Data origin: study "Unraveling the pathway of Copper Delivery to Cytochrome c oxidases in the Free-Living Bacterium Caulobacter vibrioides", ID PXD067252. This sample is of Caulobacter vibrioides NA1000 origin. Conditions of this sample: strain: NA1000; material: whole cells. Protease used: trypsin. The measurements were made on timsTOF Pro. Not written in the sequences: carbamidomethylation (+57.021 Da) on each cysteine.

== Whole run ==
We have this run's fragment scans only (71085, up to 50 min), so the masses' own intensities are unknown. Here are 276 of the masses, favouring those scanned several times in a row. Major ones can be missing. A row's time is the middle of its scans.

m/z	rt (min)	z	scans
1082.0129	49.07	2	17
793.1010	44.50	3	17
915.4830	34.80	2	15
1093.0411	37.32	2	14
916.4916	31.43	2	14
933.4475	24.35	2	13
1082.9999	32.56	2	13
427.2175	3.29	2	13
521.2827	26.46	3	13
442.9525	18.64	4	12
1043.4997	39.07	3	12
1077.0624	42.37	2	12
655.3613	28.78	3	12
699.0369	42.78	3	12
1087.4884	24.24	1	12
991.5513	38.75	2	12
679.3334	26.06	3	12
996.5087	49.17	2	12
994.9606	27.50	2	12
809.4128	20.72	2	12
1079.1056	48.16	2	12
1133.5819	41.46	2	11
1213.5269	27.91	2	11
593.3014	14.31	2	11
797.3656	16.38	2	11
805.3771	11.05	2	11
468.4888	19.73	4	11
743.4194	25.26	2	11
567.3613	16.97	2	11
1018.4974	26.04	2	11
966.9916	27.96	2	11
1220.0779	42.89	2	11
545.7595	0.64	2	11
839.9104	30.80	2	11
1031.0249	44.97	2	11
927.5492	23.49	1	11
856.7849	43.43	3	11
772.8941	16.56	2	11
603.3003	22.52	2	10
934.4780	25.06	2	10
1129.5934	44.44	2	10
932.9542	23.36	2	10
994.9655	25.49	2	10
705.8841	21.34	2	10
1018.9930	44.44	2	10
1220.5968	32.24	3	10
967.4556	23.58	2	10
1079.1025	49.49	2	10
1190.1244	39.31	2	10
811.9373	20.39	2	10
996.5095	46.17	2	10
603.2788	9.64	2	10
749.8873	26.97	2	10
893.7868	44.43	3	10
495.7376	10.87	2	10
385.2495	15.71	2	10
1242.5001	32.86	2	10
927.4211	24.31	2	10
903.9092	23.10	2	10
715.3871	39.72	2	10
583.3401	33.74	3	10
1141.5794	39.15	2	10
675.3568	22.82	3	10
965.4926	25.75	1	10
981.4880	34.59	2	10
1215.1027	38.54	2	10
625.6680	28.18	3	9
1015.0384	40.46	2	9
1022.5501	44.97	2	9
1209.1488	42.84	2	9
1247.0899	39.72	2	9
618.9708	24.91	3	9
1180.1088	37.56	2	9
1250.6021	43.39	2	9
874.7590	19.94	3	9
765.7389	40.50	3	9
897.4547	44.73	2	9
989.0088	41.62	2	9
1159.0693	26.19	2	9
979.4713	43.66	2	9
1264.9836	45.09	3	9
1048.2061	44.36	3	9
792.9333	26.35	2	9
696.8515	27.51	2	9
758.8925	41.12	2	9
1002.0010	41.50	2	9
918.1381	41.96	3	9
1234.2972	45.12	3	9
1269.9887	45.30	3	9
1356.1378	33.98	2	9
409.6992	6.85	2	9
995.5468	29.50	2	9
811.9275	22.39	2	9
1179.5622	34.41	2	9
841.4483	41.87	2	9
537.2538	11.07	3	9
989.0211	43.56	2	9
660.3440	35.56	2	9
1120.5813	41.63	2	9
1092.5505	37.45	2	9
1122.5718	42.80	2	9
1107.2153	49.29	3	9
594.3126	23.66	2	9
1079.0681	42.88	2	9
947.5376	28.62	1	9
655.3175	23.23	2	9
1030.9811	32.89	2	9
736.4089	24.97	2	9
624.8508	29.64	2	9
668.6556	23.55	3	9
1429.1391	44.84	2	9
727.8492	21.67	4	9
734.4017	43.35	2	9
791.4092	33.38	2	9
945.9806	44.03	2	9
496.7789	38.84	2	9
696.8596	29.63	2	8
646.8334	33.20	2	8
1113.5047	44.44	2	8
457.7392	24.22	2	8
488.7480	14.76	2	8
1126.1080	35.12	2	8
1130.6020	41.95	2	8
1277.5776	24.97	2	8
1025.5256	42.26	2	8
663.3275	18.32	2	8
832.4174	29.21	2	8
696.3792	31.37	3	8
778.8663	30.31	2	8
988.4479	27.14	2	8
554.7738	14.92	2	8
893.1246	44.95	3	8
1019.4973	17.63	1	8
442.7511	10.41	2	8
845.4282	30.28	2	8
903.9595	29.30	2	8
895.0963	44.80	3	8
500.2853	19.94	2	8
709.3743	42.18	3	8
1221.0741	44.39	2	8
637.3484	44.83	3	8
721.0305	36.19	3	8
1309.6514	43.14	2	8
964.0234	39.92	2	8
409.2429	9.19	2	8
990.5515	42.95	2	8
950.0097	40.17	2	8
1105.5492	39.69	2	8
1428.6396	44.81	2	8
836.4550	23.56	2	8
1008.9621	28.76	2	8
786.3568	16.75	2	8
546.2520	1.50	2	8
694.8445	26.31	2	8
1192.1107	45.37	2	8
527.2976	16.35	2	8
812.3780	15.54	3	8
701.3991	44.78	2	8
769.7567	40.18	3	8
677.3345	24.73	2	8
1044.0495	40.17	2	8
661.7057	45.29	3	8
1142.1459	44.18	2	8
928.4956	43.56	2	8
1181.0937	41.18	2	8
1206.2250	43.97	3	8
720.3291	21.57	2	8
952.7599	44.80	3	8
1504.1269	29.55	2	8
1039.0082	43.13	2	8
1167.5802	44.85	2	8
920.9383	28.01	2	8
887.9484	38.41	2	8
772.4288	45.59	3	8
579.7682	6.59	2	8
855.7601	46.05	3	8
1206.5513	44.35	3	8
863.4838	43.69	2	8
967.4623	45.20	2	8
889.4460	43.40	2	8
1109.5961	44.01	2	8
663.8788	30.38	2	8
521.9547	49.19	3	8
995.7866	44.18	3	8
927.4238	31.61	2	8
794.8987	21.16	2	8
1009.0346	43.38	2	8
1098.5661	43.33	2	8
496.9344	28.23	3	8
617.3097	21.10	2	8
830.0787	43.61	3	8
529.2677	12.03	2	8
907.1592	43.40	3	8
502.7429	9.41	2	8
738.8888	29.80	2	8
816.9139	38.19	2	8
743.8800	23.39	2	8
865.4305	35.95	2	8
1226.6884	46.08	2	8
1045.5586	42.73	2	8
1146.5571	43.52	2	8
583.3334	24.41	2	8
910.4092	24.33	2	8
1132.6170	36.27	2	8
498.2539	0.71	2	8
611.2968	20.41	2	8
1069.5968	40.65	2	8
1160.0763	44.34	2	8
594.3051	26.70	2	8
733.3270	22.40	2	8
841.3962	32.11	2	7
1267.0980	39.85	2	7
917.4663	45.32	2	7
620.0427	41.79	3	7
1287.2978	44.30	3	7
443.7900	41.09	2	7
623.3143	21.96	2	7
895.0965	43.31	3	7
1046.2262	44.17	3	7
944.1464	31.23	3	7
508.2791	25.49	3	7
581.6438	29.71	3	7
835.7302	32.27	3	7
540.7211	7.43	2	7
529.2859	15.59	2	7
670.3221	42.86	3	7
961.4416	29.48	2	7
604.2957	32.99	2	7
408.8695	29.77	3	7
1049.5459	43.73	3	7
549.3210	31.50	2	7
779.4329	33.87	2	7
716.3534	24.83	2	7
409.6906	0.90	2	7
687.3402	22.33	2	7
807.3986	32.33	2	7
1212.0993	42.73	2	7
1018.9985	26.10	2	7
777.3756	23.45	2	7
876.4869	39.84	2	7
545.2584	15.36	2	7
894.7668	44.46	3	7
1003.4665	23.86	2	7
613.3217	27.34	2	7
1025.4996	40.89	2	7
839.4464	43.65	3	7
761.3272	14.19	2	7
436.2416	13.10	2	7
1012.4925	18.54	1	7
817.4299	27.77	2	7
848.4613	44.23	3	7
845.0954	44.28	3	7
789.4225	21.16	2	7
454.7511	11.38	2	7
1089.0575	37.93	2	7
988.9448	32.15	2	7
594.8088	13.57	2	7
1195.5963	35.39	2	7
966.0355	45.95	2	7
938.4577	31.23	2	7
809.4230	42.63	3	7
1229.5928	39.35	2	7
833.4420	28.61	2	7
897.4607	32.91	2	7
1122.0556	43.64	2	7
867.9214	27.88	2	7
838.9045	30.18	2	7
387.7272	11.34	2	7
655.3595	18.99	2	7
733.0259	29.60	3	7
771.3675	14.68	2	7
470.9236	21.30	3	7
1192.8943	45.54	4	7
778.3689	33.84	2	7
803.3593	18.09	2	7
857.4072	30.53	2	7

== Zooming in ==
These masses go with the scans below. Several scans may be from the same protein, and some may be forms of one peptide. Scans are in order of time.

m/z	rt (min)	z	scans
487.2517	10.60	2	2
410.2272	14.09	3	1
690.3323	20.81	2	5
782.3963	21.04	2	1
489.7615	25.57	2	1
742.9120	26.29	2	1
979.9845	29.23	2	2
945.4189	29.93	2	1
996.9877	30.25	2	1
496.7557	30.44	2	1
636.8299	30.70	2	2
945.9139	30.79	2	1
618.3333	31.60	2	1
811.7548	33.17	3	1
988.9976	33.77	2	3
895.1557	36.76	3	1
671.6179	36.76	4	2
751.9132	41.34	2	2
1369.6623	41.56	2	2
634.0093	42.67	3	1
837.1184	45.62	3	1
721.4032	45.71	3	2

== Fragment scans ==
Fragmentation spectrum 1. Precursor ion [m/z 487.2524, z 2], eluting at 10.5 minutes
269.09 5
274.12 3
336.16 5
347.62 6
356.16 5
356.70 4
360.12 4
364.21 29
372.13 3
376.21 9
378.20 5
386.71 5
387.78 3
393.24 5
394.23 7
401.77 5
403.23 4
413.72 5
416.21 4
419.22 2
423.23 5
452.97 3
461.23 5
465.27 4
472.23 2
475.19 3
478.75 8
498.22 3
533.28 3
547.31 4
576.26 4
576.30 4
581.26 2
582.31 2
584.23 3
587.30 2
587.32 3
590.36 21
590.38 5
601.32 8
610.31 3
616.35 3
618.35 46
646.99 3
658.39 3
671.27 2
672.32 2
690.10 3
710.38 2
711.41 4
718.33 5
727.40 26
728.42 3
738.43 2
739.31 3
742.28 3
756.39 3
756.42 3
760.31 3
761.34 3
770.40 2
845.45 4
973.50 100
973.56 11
Annotation:
ion	m/z
y(3)	356.16
b(3)-NH3	376.21
b(7)++	378.20
b(3)	393.24
b(8)++	413.72
b(5)	547.31
y(6)	581.26
a(6)	590.36
b(6)-NH3	601.32
b(6)	618.35
y(7)	718.33
p	973.50
Interpretation: VRHPGAHAE
Estimated confidence: 0.99
Protein: FeS assembly protein SufD (sufD, A0A0H3C7S9)

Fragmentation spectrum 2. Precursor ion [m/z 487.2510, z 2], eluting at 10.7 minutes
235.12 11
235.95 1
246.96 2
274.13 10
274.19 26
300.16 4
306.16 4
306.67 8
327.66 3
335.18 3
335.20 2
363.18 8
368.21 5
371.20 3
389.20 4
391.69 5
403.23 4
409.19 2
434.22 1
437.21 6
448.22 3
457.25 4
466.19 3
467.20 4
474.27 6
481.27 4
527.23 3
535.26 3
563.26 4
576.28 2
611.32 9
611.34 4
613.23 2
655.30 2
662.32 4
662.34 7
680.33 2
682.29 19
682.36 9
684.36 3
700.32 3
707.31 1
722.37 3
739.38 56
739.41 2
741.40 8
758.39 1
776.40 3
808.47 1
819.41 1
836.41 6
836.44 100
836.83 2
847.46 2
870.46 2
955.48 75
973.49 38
Annotation:
ion	m/z
b(2)	235.12
b(3)-H2O	274.13
y(2)	274.19
int. AEV	300.16
y(5)++	306.16
a(4)	335.18
b(4)	363.18
y(3)	403.23
int. HAEV	437.21
y(4)-NH3	457.25
y(4)	474.27
int. PGAHAE	563.26
y(5)	611.32
b(7)-H2O	682.29
y(6)	682.36
b(7)	700.32
y(7)-NH3	722.37
y(7)	739.38
y(8)-NH3	819.41
y(8)	836.44
p	973.49
Interpretation: HPGAHAEVR
Estimated confidence: 0.99
Protein: FeS assembly protein SufD (sufD, A0A0H3C7S9)

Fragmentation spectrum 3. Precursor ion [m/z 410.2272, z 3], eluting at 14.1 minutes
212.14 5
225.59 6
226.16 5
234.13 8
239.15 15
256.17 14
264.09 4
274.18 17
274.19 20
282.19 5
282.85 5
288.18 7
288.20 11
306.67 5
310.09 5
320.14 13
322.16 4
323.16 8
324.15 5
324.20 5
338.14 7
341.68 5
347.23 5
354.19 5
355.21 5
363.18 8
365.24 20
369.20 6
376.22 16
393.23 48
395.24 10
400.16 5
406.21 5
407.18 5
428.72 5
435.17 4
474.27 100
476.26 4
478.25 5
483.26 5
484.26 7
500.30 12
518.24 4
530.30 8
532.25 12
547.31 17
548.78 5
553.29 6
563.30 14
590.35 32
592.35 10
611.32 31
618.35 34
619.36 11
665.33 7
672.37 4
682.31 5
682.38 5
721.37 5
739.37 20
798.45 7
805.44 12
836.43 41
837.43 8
Against scan 1, this peptide measures about 255.17 Da heavier. The peaks in common include scan 1's b(3), b(5) and b(6). Shifted by that mass: scan 1's y(3) to 611.32 (y(5) here), y(6) to 836.43 (y(8) here).
Annotation:
ion	m/z
b(2)-NH3	239.15
b(2)	256.17
y(2)	274.19
y(6)++	341.68
int. HPGA	363.18
a(3)	365.24
b(7)-H2O++	369.20
b(3)-NH3	376.22
b(3)	393.23
y(4)	474.27
b(9)++	478.25
b(5)	547.31
a(6)	590.35
y(5)	611.32
b(6)	618.35
y(6)-NH3	665.33
y(6)	682.38
y(7)-H2O	721.37
y(7)	739.37
y(8)	836.43
Interpretation: VRHPGAHAEVR
Estimated confidence: 0.99
Protein: FeS assembly protein SufD (sufD, A0A0H3C7S9)

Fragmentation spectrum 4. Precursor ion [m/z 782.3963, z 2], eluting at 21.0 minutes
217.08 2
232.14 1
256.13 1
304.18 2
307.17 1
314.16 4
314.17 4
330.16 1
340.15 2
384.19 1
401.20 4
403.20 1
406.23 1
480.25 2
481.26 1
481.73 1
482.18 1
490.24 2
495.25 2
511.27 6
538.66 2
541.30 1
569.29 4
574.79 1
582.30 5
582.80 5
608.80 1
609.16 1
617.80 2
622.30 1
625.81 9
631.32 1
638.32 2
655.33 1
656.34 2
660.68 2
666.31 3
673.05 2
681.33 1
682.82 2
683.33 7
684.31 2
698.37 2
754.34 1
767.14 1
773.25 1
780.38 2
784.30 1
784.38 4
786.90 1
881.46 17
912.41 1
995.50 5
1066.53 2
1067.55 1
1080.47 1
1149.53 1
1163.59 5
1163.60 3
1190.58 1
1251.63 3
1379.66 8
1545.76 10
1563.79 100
Annotation:
ion	m/z
y(2)	232.14
int. SPA	256.13
b(3)	314.17
int. LES	330.16
y(8)-NH3++	384.19
b(4)	401.20
b(5)-H2O	480.25
y(5)	511.27
b(6)	569.29
y(12)++	582.30
y(12)++ iso1	582.80
b(13)-H2O++	622.30
y(13)++	625.81
b(13)++	631.32
b(7)-NH3	666.31
y(14)-H2O++	681.33
b(7)	683.33
b(8)	780.38
y(9)	881.46
y(10)	995.50
y(11)	1066.53
y(12)	1163.59
b(12)	1190.58
y(14)	1379.66
p	1563.79
Interpretation: ALESPANPSSVHAAGR
Estimated confidence: 0.99
Protein: Cysteine desulfurase (CCNA_01941, A0A0H3CAQ6)

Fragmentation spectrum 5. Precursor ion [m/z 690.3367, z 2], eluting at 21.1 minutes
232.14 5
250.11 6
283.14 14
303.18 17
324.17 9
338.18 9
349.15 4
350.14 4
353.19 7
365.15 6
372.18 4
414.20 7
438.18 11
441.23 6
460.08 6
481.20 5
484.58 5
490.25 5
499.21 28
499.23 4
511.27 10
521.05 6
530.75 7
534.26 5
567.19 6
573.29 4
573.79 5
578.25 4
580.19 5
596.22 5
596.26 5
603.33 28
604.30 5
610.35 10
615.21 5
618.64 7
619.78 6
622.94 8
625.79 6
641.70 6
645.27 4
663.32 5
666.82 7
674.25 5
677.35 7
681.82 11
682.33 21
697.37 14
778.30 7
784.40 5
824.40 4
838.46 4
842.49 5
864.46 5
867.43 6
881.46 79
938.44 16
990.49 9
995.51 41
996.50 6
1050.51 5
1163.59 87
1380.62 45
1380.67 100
Relative to scan 4, this peptide measures about 184.12 Da lighter. Shared peaks include scan 4's y(2), y(5), y(9), y(10) and y(12). Shifted by that mass: scan 4's b(7) to 499.21 (b(5) here), b(8) to 596.26 (b(6) here).
Annotation:
ion	m/z
y(2)	232.14
y(3)	303.18
int. SVH	324.17
y(9)++	441.23
b(5)-H2O	481.20
b(5)	499.21
y(5)	511.27
b(11)-NH3++	530.75
y(12)-H2O++	573.29
y(12)-NH3++	573.79
b(6)-H2O	578.25
b(6)	596.26
y(6)	610.35
p-NH3++	681.82
y(7)	697.37
y(8)	784.40
y(9)	881.46
y(10)	995.51
y(12)	1163.59
Interpretation: ESPANPSSVHAAGR
Estimated confidence: 0.99
Protein: Cysteine desulfurase (CCNA_01941, A0A0H3CAQ6)

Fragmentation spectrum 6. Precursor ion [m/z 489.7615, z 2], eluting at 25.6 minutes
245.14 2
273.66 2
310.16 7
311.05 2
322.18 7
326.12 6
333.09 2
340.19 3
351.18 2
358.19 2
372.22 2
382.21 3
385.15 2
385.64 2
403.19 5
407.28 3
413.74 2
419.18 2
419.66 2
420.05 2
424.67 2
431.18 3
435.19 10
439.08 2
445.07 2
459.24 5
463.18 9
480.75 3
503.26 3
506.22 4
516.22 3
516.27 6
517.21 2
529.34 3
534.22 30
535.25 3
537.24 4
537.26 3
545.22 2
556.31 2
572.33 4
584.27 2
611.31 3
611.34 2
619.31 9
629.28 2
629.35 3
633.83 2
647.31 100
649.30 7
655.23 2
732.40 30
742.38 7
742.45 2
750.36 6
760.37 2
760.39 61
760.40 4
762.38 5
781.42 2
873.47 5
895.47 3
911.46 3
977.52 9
Annotation:
ion	m/z
b(3)	326.12
a(4)	435.19
b(4)	463.18
p-H2O++	480.75
b(5)-H2O	516.22
b(5)	534.22
a(6)	619.31
b(6)	647.31
a(7)	732.40
b(7)-H2O	742.38
b(7)	760.39
b(8)	873.47
Interpretation: MGHHALILS
Estimated confidence: 0.95
Protein: FeS assembly protein SufD (sufD, A0A0H3C7S9)

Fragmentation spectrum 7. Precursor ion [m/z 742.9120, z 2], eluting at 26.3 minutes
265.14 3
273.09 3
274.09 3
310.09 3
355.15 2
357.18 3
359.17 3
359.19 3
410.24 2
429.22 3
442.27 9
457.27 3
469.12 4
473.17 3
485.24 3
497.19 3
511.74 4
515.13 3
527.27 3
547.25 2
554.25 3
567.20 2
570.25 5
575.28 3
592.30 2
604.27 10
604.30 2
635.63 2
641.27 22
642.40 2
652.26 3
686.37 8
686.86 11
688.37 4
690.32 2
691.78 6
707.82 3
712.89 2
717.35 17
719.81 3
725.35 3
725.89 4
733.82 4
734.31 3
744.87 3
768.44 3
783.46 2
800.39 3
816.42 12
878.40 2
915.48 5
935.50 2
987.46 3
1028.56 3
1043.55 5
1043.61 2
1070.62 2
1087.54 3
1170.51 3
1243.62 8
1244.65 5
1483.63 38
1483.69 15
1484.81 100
Annotation:
ion	m/z
b(4)	442.27
y(5)	547.25
y(6)	604.27
y(14)++	686.37
y(7)	717.35
y(8)	816.42
y(9)	915.48
y(11)	1043.55
y(13)	1243.62
p	1484.81
Interpretation: LKAEGAVVLGEGADR
Estimated confidence: 0.90
Protein: Cysteine desulfurase (CCNA_01941, A0A0H3CAQ6)

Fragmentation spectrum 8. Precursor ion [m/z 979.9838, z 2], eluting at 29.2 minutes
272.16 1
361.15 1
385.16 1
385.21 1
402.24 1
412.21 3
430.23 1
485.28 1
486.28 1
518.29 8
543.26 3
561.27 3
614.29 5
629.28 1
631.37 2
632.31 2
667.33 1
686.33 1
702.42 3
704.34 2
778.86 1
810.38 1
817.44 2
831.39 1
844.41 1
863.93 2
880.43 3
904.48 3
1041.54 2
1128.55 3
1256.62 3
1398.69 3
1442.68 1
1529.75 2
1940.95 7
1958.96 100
Annotation:
ion	m/z
b(3)	272.16
b(5)-H2O	412.21
b(5)	430.23
y(5)	518.29
b(6)-H2O	543.26
b(6)	561.27
b(7)-H2O	614.29
b(14)++	629.28
y(6)	631.37
b(7)	632.31
y(7)	702.42
y(8)	817.44
b(10)	831.39
y(18)++	844.41
y(9)	904.48
y(10)	1041.54
y(11)	1128.55
y(13)	1256.62
y(15)	1398.69
y(16)	1529.75
p	1958.96
Interpretation: SLAASMAAGASHSDAIGQVSK
Estimated confidence: 0.99
Protein: Secreted protease sapA (sapA, A0A0H3C6K3)

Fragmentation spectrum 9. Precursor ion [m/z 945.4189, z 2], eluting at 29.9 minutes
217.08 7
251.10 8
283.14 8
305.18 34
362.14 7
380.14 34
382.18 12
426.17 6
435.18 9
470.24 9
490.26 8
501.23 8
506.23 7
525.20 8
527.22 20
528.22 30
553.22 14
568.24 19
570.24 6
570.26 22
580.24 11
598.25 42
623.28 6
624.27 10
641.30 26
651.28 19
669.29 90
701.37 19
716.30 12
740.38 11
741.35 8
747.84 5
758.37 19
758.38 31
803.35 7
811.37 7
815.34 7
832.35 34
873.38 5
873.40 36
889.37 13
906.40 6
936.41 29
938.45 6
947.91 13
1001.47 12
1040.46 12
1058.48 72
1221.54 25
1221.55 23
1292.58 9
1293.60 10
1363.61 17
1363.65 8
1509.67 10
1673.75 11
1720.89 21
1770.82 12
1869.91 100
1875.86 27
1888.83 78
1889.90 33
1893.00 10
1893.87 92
Annotation:
ion	m/z
b(2)	217.08
y(3)	305.18
b(3)-H2O	362.14
b(3)	380.14
int. YFA	382.18
int. DYF	426.17
y(5)	490.26
y(10)++	501.23
b(4)	527.22
a(5)	570.26
b(5)-H2O	580.24
b(5)	598.25
a(6)	641.30
b(6)-H2O	651.28
b(6)	669.29
y(7)	701.37
y(8)-H2O	740.38
y(8)-NH3	741.35
y(8)	758.38
b(7)	832.35
y(9)	873.40
b(8)	889.37
p-H2O++	936.41
y(10)	1001.47
y(11)-H2O	1040.46
y(11)	1058.48
y(12)	1221.55
y(13)	1292.58
y(13) iso1	1293.60
y(14)	1363.61
y(16)	1673.75
Interpretation: TDYFAAYGQDGPNGQGTK
Estimated confidence: 0.99
Protein: Secreted protease sapA (sapA, A0A0H3C6K3)

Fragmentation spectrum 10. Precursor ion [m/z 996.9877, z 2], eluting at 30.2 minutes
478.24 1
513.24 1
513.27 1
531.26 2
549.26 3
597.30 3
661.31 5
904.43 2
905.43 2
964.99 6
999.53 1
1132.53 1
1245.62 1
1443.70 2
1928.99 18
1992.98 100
Annotation:
ion	m/z
b(5)-H2O	531.26
b(5)	549.26
y(7)	661.31
y(9)	904.43
p-CH4SO++	964.99
y(11)	1132.53
y(12)	1245.62
p	1992.98
Interpretation: FTQTAAQLLDKDGPM(+15.99)AGGR
Estimated confidence: 0.90
Protein: ADP-heptose--LPS heptosyltransferase (CCNA_00390, A0A0H3C4G4)

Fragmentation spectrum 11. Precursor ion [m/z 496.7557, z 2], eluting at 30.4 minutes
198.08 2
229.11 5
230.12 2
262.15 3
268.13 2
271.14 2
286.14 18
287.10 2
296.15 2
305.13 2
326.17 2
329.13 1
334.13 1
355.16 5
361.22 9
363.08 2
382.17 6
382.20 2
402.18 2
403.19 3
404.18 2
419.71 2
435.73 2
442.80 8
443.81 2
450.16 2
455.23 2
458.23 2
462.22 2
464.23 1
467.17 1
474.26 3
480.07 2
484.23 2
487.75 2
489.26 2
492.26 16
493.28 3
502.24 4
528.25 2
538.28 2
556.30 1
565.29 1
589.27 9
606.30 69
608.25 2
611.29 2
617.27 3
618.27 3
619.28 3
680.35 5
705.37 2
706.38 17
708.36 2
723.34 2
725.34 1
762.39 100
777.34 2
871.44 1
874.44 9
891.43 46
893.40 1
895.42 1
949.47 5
Annotation: no ion series assigned
Interpretation: unassigned

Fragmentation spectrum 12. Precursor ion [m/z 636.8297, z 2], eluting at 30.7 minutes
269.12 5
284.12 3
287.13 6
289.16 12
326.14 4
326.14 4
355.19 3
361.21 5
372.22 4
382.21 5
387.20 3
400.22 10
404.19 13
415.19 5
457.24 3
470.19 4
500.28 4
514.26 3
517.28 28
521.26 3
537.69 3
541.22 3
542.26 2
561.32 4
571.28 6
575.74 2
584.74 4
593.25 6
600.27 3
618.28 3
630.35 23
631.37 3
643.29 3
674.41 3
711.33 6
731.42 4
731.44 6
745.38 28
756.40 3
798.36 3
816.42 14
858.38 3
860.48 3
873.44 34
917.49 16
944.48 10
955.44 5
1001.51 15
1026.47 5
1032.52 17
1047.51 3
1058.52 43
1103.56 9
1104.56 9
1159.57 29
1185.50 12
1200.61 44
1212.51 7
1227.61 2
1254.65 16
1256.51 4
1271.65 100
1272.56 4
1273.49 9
Annotation:
ion	m/z
y(3)	289.16
a(5)	372.22
b(5)-H2O	382.21
b(5)	400.22
y(4)	404.19
b(6)	457.24
y(5)	517.28
y(13)-H2O++	571.28
y(6)	630.35
b(8)	643.29
y(7)	745.38
b(9)	756.40
y(8)	816.42
y(9)	873.44
y(10)	944.48
y(11)	1001.51
y(12)	1058.52
y(13)	1159.57
Interpretation: LTGGAGADILDGGR
Estimated confidence: 0.99
Protein: Secreted protease sapA (sapA, A0A0H3C6K3)
Likely also present: APADGEGLSIDVK (2+, m/z 636.33): y(3) 361.21, b(6) 541.22, y(6) 674.41, b(8) 711.33, b(9) 798.36, y(8) 860.48, y(9) 917.49, b(11) 1026.47, y(10) 1032.52, y(11) 1103.56, y(12) 1200.61

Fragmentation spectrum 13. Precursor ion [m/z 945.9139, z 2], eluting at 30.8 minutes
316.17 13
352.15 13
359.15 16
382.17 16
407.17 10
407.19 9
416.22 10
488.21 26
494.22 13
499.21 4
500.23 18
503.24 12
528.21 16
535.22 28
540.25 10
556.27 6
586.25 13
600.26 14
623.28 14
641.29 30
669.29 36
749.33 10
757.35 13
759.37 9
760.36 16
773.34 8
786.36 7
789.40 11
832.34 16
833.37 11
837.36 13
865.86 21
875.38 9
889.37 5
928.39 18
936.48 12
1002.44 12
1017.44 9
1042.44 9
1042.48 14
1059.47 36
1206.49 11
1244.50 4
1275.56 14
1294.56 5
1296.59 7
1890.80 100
Annotation:
ion	m/z
a(3)	352.15
y(4)-NH3	416.22
a(6)	641.29
b(6)	669.29
y(8)	759.37
b(7)	832.34
b(8)	889.37
y(10)	1002.44
b(9)	1017.44
y(11)-NH3	1042.44
y(11)	1059.47
y(13)-H2O	1275.56
p	1890.80
Interpretation: TDYFAAYGQDGPN(+0.98)GQGTK
Estimated confidence: 0.25
Protein: Secreted protease sapA (sapA, A0A0H3C6K3), if the peptide is right

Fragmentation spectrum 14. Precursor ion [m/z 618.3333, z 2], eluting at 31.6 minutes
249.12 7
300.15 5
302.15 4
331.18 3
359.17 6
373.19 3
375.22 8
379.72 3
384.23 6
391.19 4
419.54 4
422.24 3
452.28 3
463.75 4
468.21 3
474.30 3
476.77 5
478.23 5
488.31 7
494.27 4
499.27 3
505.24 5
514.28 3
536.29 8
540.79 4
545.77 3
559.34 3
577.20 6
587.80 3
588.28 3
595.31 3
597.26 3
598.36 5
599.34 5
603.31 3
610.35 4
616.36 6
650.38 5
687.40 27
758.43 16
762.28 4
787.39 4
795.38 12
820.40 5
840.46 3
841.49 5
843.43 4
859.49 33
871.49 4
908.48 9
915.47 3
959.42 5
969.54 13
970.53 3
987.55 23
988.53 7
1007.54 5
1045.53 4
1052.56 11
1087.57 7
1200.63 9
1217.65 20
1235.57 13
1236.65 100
Annotation:
ion	m/z
b(2)	249.12
b(3)-H2O	359.17
y(3)	375.22
y(7)++	379.72
int. AAQL	384.23
b(4)	478.23
y(4)	488.31
y(9)++	494.27
y(10)-NH3++	536.29
y(5)-H2O	598.36
y(5)-NH3	599.34
y(5)	616.36
y(6)	687.40
y(7)	758.43
y(8)-H2O	841.49
b(8)-H2O	843.43
y(8)	859.49
y(9)-H2O	969.54
y(9)-NH3	970.53
y(9)	987.55
Interpretation: FTQTAAQLLDK
Estimated confidence: 0.99
Protein: ADP-heptose--LPS heptosyltransferase (CCNA_00390, A0A0H3C4G4)

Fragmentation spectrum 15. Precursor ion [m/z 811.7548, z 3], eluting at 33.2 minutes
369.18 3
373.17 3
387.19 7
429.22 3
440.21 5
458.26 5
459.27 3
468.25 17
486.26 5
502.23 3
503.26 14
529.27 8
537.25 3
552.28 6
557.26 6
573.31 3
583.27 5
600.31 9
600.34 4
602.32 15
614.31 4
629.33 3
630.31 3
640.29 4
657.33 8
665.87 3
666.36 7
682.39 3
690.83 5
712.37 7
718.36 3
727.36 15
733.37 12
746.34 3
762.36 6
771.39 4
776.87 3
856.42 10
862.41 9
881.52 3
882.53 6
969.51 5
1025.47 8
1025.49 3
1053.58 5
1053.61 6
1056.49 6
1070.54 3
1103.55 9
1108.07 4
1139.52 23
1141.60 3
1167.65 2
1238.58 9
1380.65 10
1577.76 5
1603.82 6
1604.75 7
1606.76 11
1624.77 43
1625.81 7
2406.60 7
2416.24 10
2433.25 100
Annotation:
ion	m/z
b(4)	429.22
b(9)-NH3++	486.26
b(10)++	552.28
y(5)	600.34
y(12)++	665.87
b(12)++	690.83
b(7)	712.37
b(14)++	776.87
y(8)	881.52
y(10)	1053.61
b(10)	1103.55
y(11)	1167.65
b(12)	1380.65
b(15)-NH3	1606.76
p	2433.25
Interpretation: NASRPSVYLDYNATAPLRPEAK
Estimated confidence: 0.90
Protein: Cysteine desulfurase (CCNA_01941, A0A0H3CAQ6)

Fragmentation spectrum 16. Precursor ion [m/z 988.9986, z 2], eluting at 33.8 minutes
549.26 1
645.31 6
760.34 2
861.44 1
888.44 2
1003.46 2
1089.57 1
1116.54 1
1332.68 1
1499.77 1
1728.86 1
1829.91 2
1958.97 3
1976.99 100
Relative to scan 10, the neutral mass is about 15.98 Da lighter. The peaks in common include scan 10's b(5). Moved by the same mass: that scan's y(9) to 888.44, y(11) to 1116.54.
Annotation:
ion	m/z
b(5)	549.26
y(7)	645.31
y(8)	760.34
b(8)	861.44
y(9)	888.44
y(10)	1003.46
b(10)	1089.57
y(11)	1116.54
b(12)	1332.68
y(15)	1499.77
y(17)	1728.86
y(18)	1829.91
p	1976.99
Interpretation: FTQTAAQLLDKDGPMAGGR
Estimated confidence: 0.99
Protein: ADP-heptose--LPS heptosyltransferase (CCNA_00390, A0A0H3C4G4)

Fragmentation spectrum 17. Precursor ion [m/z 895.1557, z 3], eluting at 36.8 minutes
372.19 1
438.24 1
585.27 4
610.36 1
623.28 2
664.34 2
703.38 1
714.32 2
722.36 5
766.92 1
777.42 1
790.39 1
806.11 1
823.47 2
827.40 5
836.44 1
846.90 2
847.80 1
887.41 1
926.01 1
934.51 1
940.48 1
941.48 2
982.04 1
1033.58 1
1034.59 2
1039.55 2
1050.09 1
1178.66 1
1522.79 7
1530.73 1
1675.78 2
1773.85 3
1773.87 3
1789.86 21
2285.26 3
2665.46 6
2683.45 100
Annotation:
ion	m/z
y(5)	585.27
b(7)	623.28
y(6)	714.32
b(8)	722.36
y(7)	827.40
y(24)+++	847.80
b(10)	934.51
y(8)	940.48
b(11)	1033.58
b(11) iso1	1034.59
y(9)	1039.55
b(21)++	1050.09
y(22)++	1178.66
y(14)	1522.79
y(21)	2285.26
p	2683.45
Interpretation: AAQGASHVIVVKPGESLVLLESHEGR
Estimated confidence: 0.90
Protein: FeS assembly protein SufD (sufD, A0A0H3C7S9)

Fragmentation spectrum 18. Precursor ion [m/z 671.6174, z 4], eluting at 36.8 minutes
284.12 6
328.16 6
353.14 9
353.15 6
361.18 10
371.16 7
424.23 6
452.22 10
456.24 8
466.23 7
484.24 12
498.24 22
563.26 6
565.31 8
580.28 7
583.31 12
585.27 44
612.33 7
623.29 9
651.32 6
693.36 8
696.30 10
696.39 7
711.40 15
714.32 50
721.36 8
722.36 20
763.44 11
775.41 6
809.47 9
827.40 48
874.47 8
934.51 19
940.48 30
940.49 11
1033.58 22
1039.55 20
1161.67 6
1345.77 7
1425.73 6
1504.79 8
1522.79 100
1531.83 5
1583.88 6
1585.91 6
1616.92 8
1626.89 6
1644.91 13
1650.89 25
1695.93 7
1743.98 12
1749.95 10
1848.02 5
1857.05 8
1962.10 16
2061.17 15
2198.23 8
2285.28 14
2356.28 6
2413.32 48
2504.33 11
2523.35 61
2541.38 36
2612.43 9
Same neutral mass as scan 17, in a different charge state and at about the same time. Shared peaks include scan 17's b(11), y(5), y(6), y(7), y(8), y(9), y(14) and y(21).
Annotation:
ion	m/z
int. PGE	284.12
b(4)	328.16
int. GASH	353.15
y(3)	361.18
int. PGES	371.16
int. PGESL	484.24
y(4)	498.24
int. PGESLV	583.31
y(5)	585.27
b(7)	623.29
y(6)-H2O	696.30
y(6)	714.32
b(8)	722.36
y(7)	827.40
b(10)	934.51
y(8)	940.48
b(11)	1033.58
y(9)	1039.55
b(12)	1161.67
y(13)	1425.73
y(14)	1522.79
b(16)	1531.83
a(17)	1616.92
b(17)-H2O	1626.89
b(17)	1644.91
y(15)	1650.89
b(18)	1743.98
y(16)	1749.95
b(19)	1857.05
y(18)	1962.10
y(19)	2061.17
y(20)	2198.23
y(21)	2285.28
y(22)	2356.28
y(23)	2413.32
y(24)-H2O	2523.35
y(24)	2541.38
y(25)	2612.43
Interpretation: AAQGASHVIVVKPGESLVLLESHEGR
Estimated confidence: 0.99
Protein: FeS assembly protein SufD (sufD, A0A0H3C7S9)

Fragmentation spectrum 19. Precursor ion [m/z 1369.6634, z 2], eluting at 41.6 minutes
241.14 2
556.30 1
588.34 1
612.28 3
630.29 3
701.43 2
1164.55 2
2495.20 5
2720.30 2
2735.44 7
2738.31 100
Annotation:
ion	m/z
y(5)	588.34
b(7)-H2O	612.28
b(7)	630.29
y(6)	701.43
y(24)	2495.20
p	2738.31
Interpretation: ATAPASMPSDTGGFSQFNAAQILQAEK
Estimated confidence: 0.60
Protein: Secreted protease sapA (sapA, A0A0H3C6K3), if the peptide is right

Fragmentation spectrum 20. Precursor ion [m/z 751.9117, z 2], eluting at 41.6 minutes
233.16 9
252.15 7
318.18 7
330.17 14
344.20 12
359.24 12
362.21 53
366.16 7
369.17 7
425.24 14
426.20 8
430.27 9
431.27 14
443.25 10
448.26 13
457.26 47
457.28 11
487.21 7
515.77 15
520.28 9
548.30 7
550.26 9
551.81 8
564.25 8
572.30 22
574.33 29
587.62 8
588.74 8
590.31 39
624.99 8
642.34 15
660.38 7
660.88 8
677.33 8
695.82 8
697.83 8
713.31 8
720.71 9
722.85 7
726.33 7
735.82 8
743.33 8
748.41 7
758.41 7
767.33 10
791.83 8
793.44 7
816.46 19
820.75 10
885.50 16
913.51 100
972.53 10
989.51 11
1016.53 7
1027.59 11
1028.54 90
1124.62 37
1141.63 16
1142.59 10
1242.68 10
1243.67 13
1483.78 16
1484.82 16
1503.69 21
Annotation:
ion	m/z
a(2)	233.16
int. TID	330.17
b(3)-H2O	344.20
y(3)	359.24
b(3)	362.21
int. LTID	443.25
y(8)-H2O++	448.26
y(8)++	457.26
b(4)-H2O	457.28
b(5)-H2O	572.30
y(5)	574.33
b(5)	590.31
y(7)	816.46
y(8)	913.51
b(9)	1016.53
y(9)	1028.54
y(10)	1141.63
y(11)	1242.68
Interpretation: FLTIDPELSQAIR
Estimated confidence: 0.99
Protein: ADP-heptose--LPS heptosyltransferase (CCNA_00390, A0A0H3C4G4)

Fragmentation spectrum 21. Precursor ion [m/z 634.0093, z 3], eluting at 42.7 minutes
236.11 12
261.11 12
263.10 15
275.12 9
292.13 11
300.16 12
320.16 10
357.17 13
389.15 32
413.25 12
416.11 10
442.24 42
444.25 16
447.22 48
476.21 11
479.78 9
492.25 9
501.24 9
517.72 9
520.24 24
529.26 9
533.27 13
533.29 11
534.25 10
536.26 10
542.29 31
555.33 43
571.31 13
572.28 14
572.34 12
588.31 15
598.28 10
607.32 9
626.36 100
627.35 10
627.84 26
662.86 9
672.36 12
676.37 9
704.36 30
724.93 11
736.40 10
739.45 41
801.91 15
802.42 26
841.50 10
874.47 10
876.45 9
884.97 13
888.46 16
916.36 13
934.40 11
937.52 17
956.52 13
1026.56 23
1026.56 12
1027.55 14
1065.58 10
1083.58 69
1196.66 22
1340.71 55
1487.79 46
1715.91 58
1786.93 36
Annotation:
ion	m/z
int. DF	263.10
int. AID	300.16
y(4)	442.24
int. AIDF	447.22
y(11)-H2O++	533.29
y(11)++	542.29
y(5)	555.33
y(6)	626.36
y(13)++	627.35
a(7)	676.37
b(7)	704.36
y(7)	739.45
y(16)++	801.91
y(16)++ iso1	802.42
b(9)	874.47
y(18)-H2O++	884.97
y(9)-H2O	937.52
y(10)	1026.56
y(11)-H2O	1065.58
y(11)	1083.58
y(12)	1196.66
y(14)	1340.71
y(15)	1487.79
y(17)	1715.91
y(18)	1786.93
Interpretation: IAIDFSGLGADTLALSAHK
Estimated confidence: 0.99
Protein: Cysteine desulfurase (CCNA_01941, A0A0H3CAQ6)

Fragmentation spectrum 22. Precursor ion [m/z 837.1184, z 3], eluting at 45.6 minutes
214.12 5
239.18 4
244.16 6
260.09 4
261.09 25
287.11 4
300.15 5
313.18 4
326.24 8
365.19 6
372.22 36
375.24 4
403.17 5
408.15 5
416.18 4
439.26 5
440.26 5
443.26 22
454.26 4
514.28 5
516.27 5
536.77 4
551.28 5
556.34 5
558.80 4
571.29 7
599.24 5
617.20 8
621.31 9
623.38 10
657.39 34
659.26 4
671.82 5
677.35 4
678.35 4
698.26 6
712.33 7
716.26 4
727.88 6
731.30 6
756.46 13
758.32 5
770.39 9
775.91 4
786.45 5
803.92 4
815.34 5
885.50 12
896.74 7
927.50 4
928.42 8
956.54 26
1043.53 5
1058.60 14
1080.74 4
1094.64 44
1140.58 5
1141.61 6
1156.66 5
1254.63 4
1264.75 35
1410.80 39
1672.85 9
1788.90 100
Annotation:
ion	m/z
b(3)	326.24
y(4)	372.22
y(5)	443.26
y(6)	556.34
y(7)	657.39
y(8)	756.46
b(7)	770.39
y(9)	885.50
y(10)	956.54
b(11)	1140.58
y(12)	1156.66
b(12)	1254.63
Interpretation: IVLVDDDAEAVNVVTAEVTLAPGAK
Estimated confidence: 0.99
Protein: FeS assembly protein SufD (sufD, A0A0H3C7S9)

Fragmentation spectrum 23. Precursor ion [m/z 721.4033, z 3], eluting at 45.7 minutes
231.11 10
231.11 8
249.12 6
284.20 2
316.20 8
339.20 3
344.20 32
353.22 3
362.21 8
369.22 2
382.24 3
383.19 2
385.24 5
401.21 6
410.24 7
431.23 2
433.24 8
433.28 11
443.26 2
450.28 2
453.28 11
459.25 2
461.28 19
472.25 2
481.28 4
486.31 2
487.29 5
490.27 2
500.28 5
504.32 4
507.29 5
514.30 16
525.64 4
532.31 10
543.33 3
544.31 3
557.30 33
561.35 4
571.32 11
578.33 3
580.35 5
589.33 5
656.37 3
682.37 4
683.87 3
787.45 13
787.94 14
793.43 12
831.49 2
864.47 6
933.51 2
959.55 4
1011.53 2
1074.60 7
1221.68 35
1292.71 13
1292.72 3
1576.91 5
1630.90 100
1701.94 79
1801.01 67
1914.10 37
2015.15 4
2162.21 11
Annotation:
ion	m/z
b(2)-H2O	231.11
b(2)	249.12
int. IVA	284.20
b(3)-H2O	344.20
int. PLAA	353.22
b(3)	362.21
int. PGLD	383.19
int. TIVA	385.24
a(4)	433.28
b(4)-H2O	443.26
b(4)	461.28
a(5)	504.32
b(5)-H2O	514.30
b(5)	532.31
y(5)	557.30
b(6)-H2O	571.32
b(6)	589.33
y(6)	656.37
y(13)++	682.37
y(15)++	787.45
y(15)++ iso1	787.94
y(7)	793.43
y(8)	864.47
y(9)	1011.53
y(11)	1221.68
y(12)	1292.71
y(16)	1630.90
y(17)	1701.94
y(18)	1801.01
y(19)	1914.10
y(20)	2015.15
p	2162.21
Interpretation: FTIVAGPLAAPLFAHVPGLDR
Estimated confidence: 0.90
Protein: ADP-heptose--LPS heptosyltransferase (CCNA_00390, A0A0H3C4G4)

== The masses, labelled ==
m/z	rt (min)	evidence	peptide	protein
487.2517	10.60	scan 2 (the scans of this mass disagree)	HPGAHAEVR	sufD
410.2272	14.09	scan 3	VRHPGAHAEVR	sufD
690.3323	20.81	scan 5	ESPANPSSVHAAGR	Cysteine desulfurase (A0A0H3CAQ6)
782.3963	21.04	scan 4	ALESPANPSSVHAAGR	Cysteine desulfurase (A0A0H3CAQ6)
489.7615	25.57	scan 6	MGHHALILS	sufD
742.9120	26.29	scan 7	LKAEGAVVLGEGADR	Cysteine desulfurase (A0A0H3CAQ6)
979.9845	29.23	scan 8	SLAASMAAGASHSDAIGQVSK	sapA
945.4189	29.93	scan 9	TDYFAAYGQDGPNGQGTK	sapA
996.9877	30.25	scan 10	FTQTAAQLLDKDGPM(+15.99)AGGR	ADP-heptose--LPS heptosyltransferase (A0A0H3C4G4)
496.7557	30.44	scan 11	unassigned	-
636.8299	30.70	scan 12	LTGGAGADILDGGR	sapA
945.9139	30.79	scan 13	TDYFAAYGQDGPN(+0.98)GQGTK (only a guess)	sapA, if the peptide is right
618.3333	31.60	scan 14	FTQTAAQLLDK	ADP-heptose--LPS heptosyltransferase (A0A0H3C4G4)
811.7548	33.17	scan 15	NASRPSVYLDYNATAPLRPEAK	Cysteine desulfurase (A0A0H3CAQ6)
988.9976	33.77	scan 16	FTQTAAQLLDKDGPMAGGR	ADP-heptose--LPS heptosyltransferase (A0A0H3C4G4)
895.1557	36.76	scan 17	AAQGASHVIVVKPGESLVLLESHEGR	sufD
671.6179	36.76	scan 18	AAQGASHVIVVKPGESLVLLESHEGR	sufD
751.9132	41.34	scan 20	FLTIDPELSQAIR	ADP-heptose--LPS heptosyltransferase (A0A0H3C4G4)
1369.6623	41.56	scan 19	ATAPASMPSDTGGFSQFNAAQILQAEK (uncertain)	sapA, if the peptide is right
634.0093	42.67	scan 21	IAIDFSGLGADTLALSAHK	Cysteine desulfurase (A0A0H3CAQ6)
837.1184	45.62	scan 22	IVLVDDDAEAVNVVTAEVTLAPGAK	sufD
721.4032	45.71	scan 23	FTIVAGPLAAPLFAHVPGLDR	ADP-heptose--LPS heptosyltransferase (A0A0H3C4G4)

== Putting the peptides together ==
- Scans 1, 2, 3, 6, 17, 18 and 22: 6 peptides of FeS assembly protein SufD (sufD, A0A0H3C7S9). These scans cover residues 88-113, 136-160, 179-189 and 250-258 of its 342 residues.
- Scans 4, 5, 7, 15 and 21: 5 peptides of Cysteine desulfurase (CCNA_01941, A0A0H3CAQ6). These scans cover residues 2-23, 29-44, 182-200 and 272-286 of its 379 residues.
- Scans 8, 9 and 12: 3 peptides of Secreted protease sapA (sapA, A0A0H3C6K3). These scans cover residues 366-379, 460-480 and 589-606 of its 658 residues. Scans 13 and 19 may belong here too.
- Scans 10, 14, 16, 20 and 23: 4 peptides of ADP-heptose--LPS heptosyltransferase (CCNA_00390, A0A0H3C4G4). These scans cover residues 38-58, 179-197 and 293-305 of its 404 residues.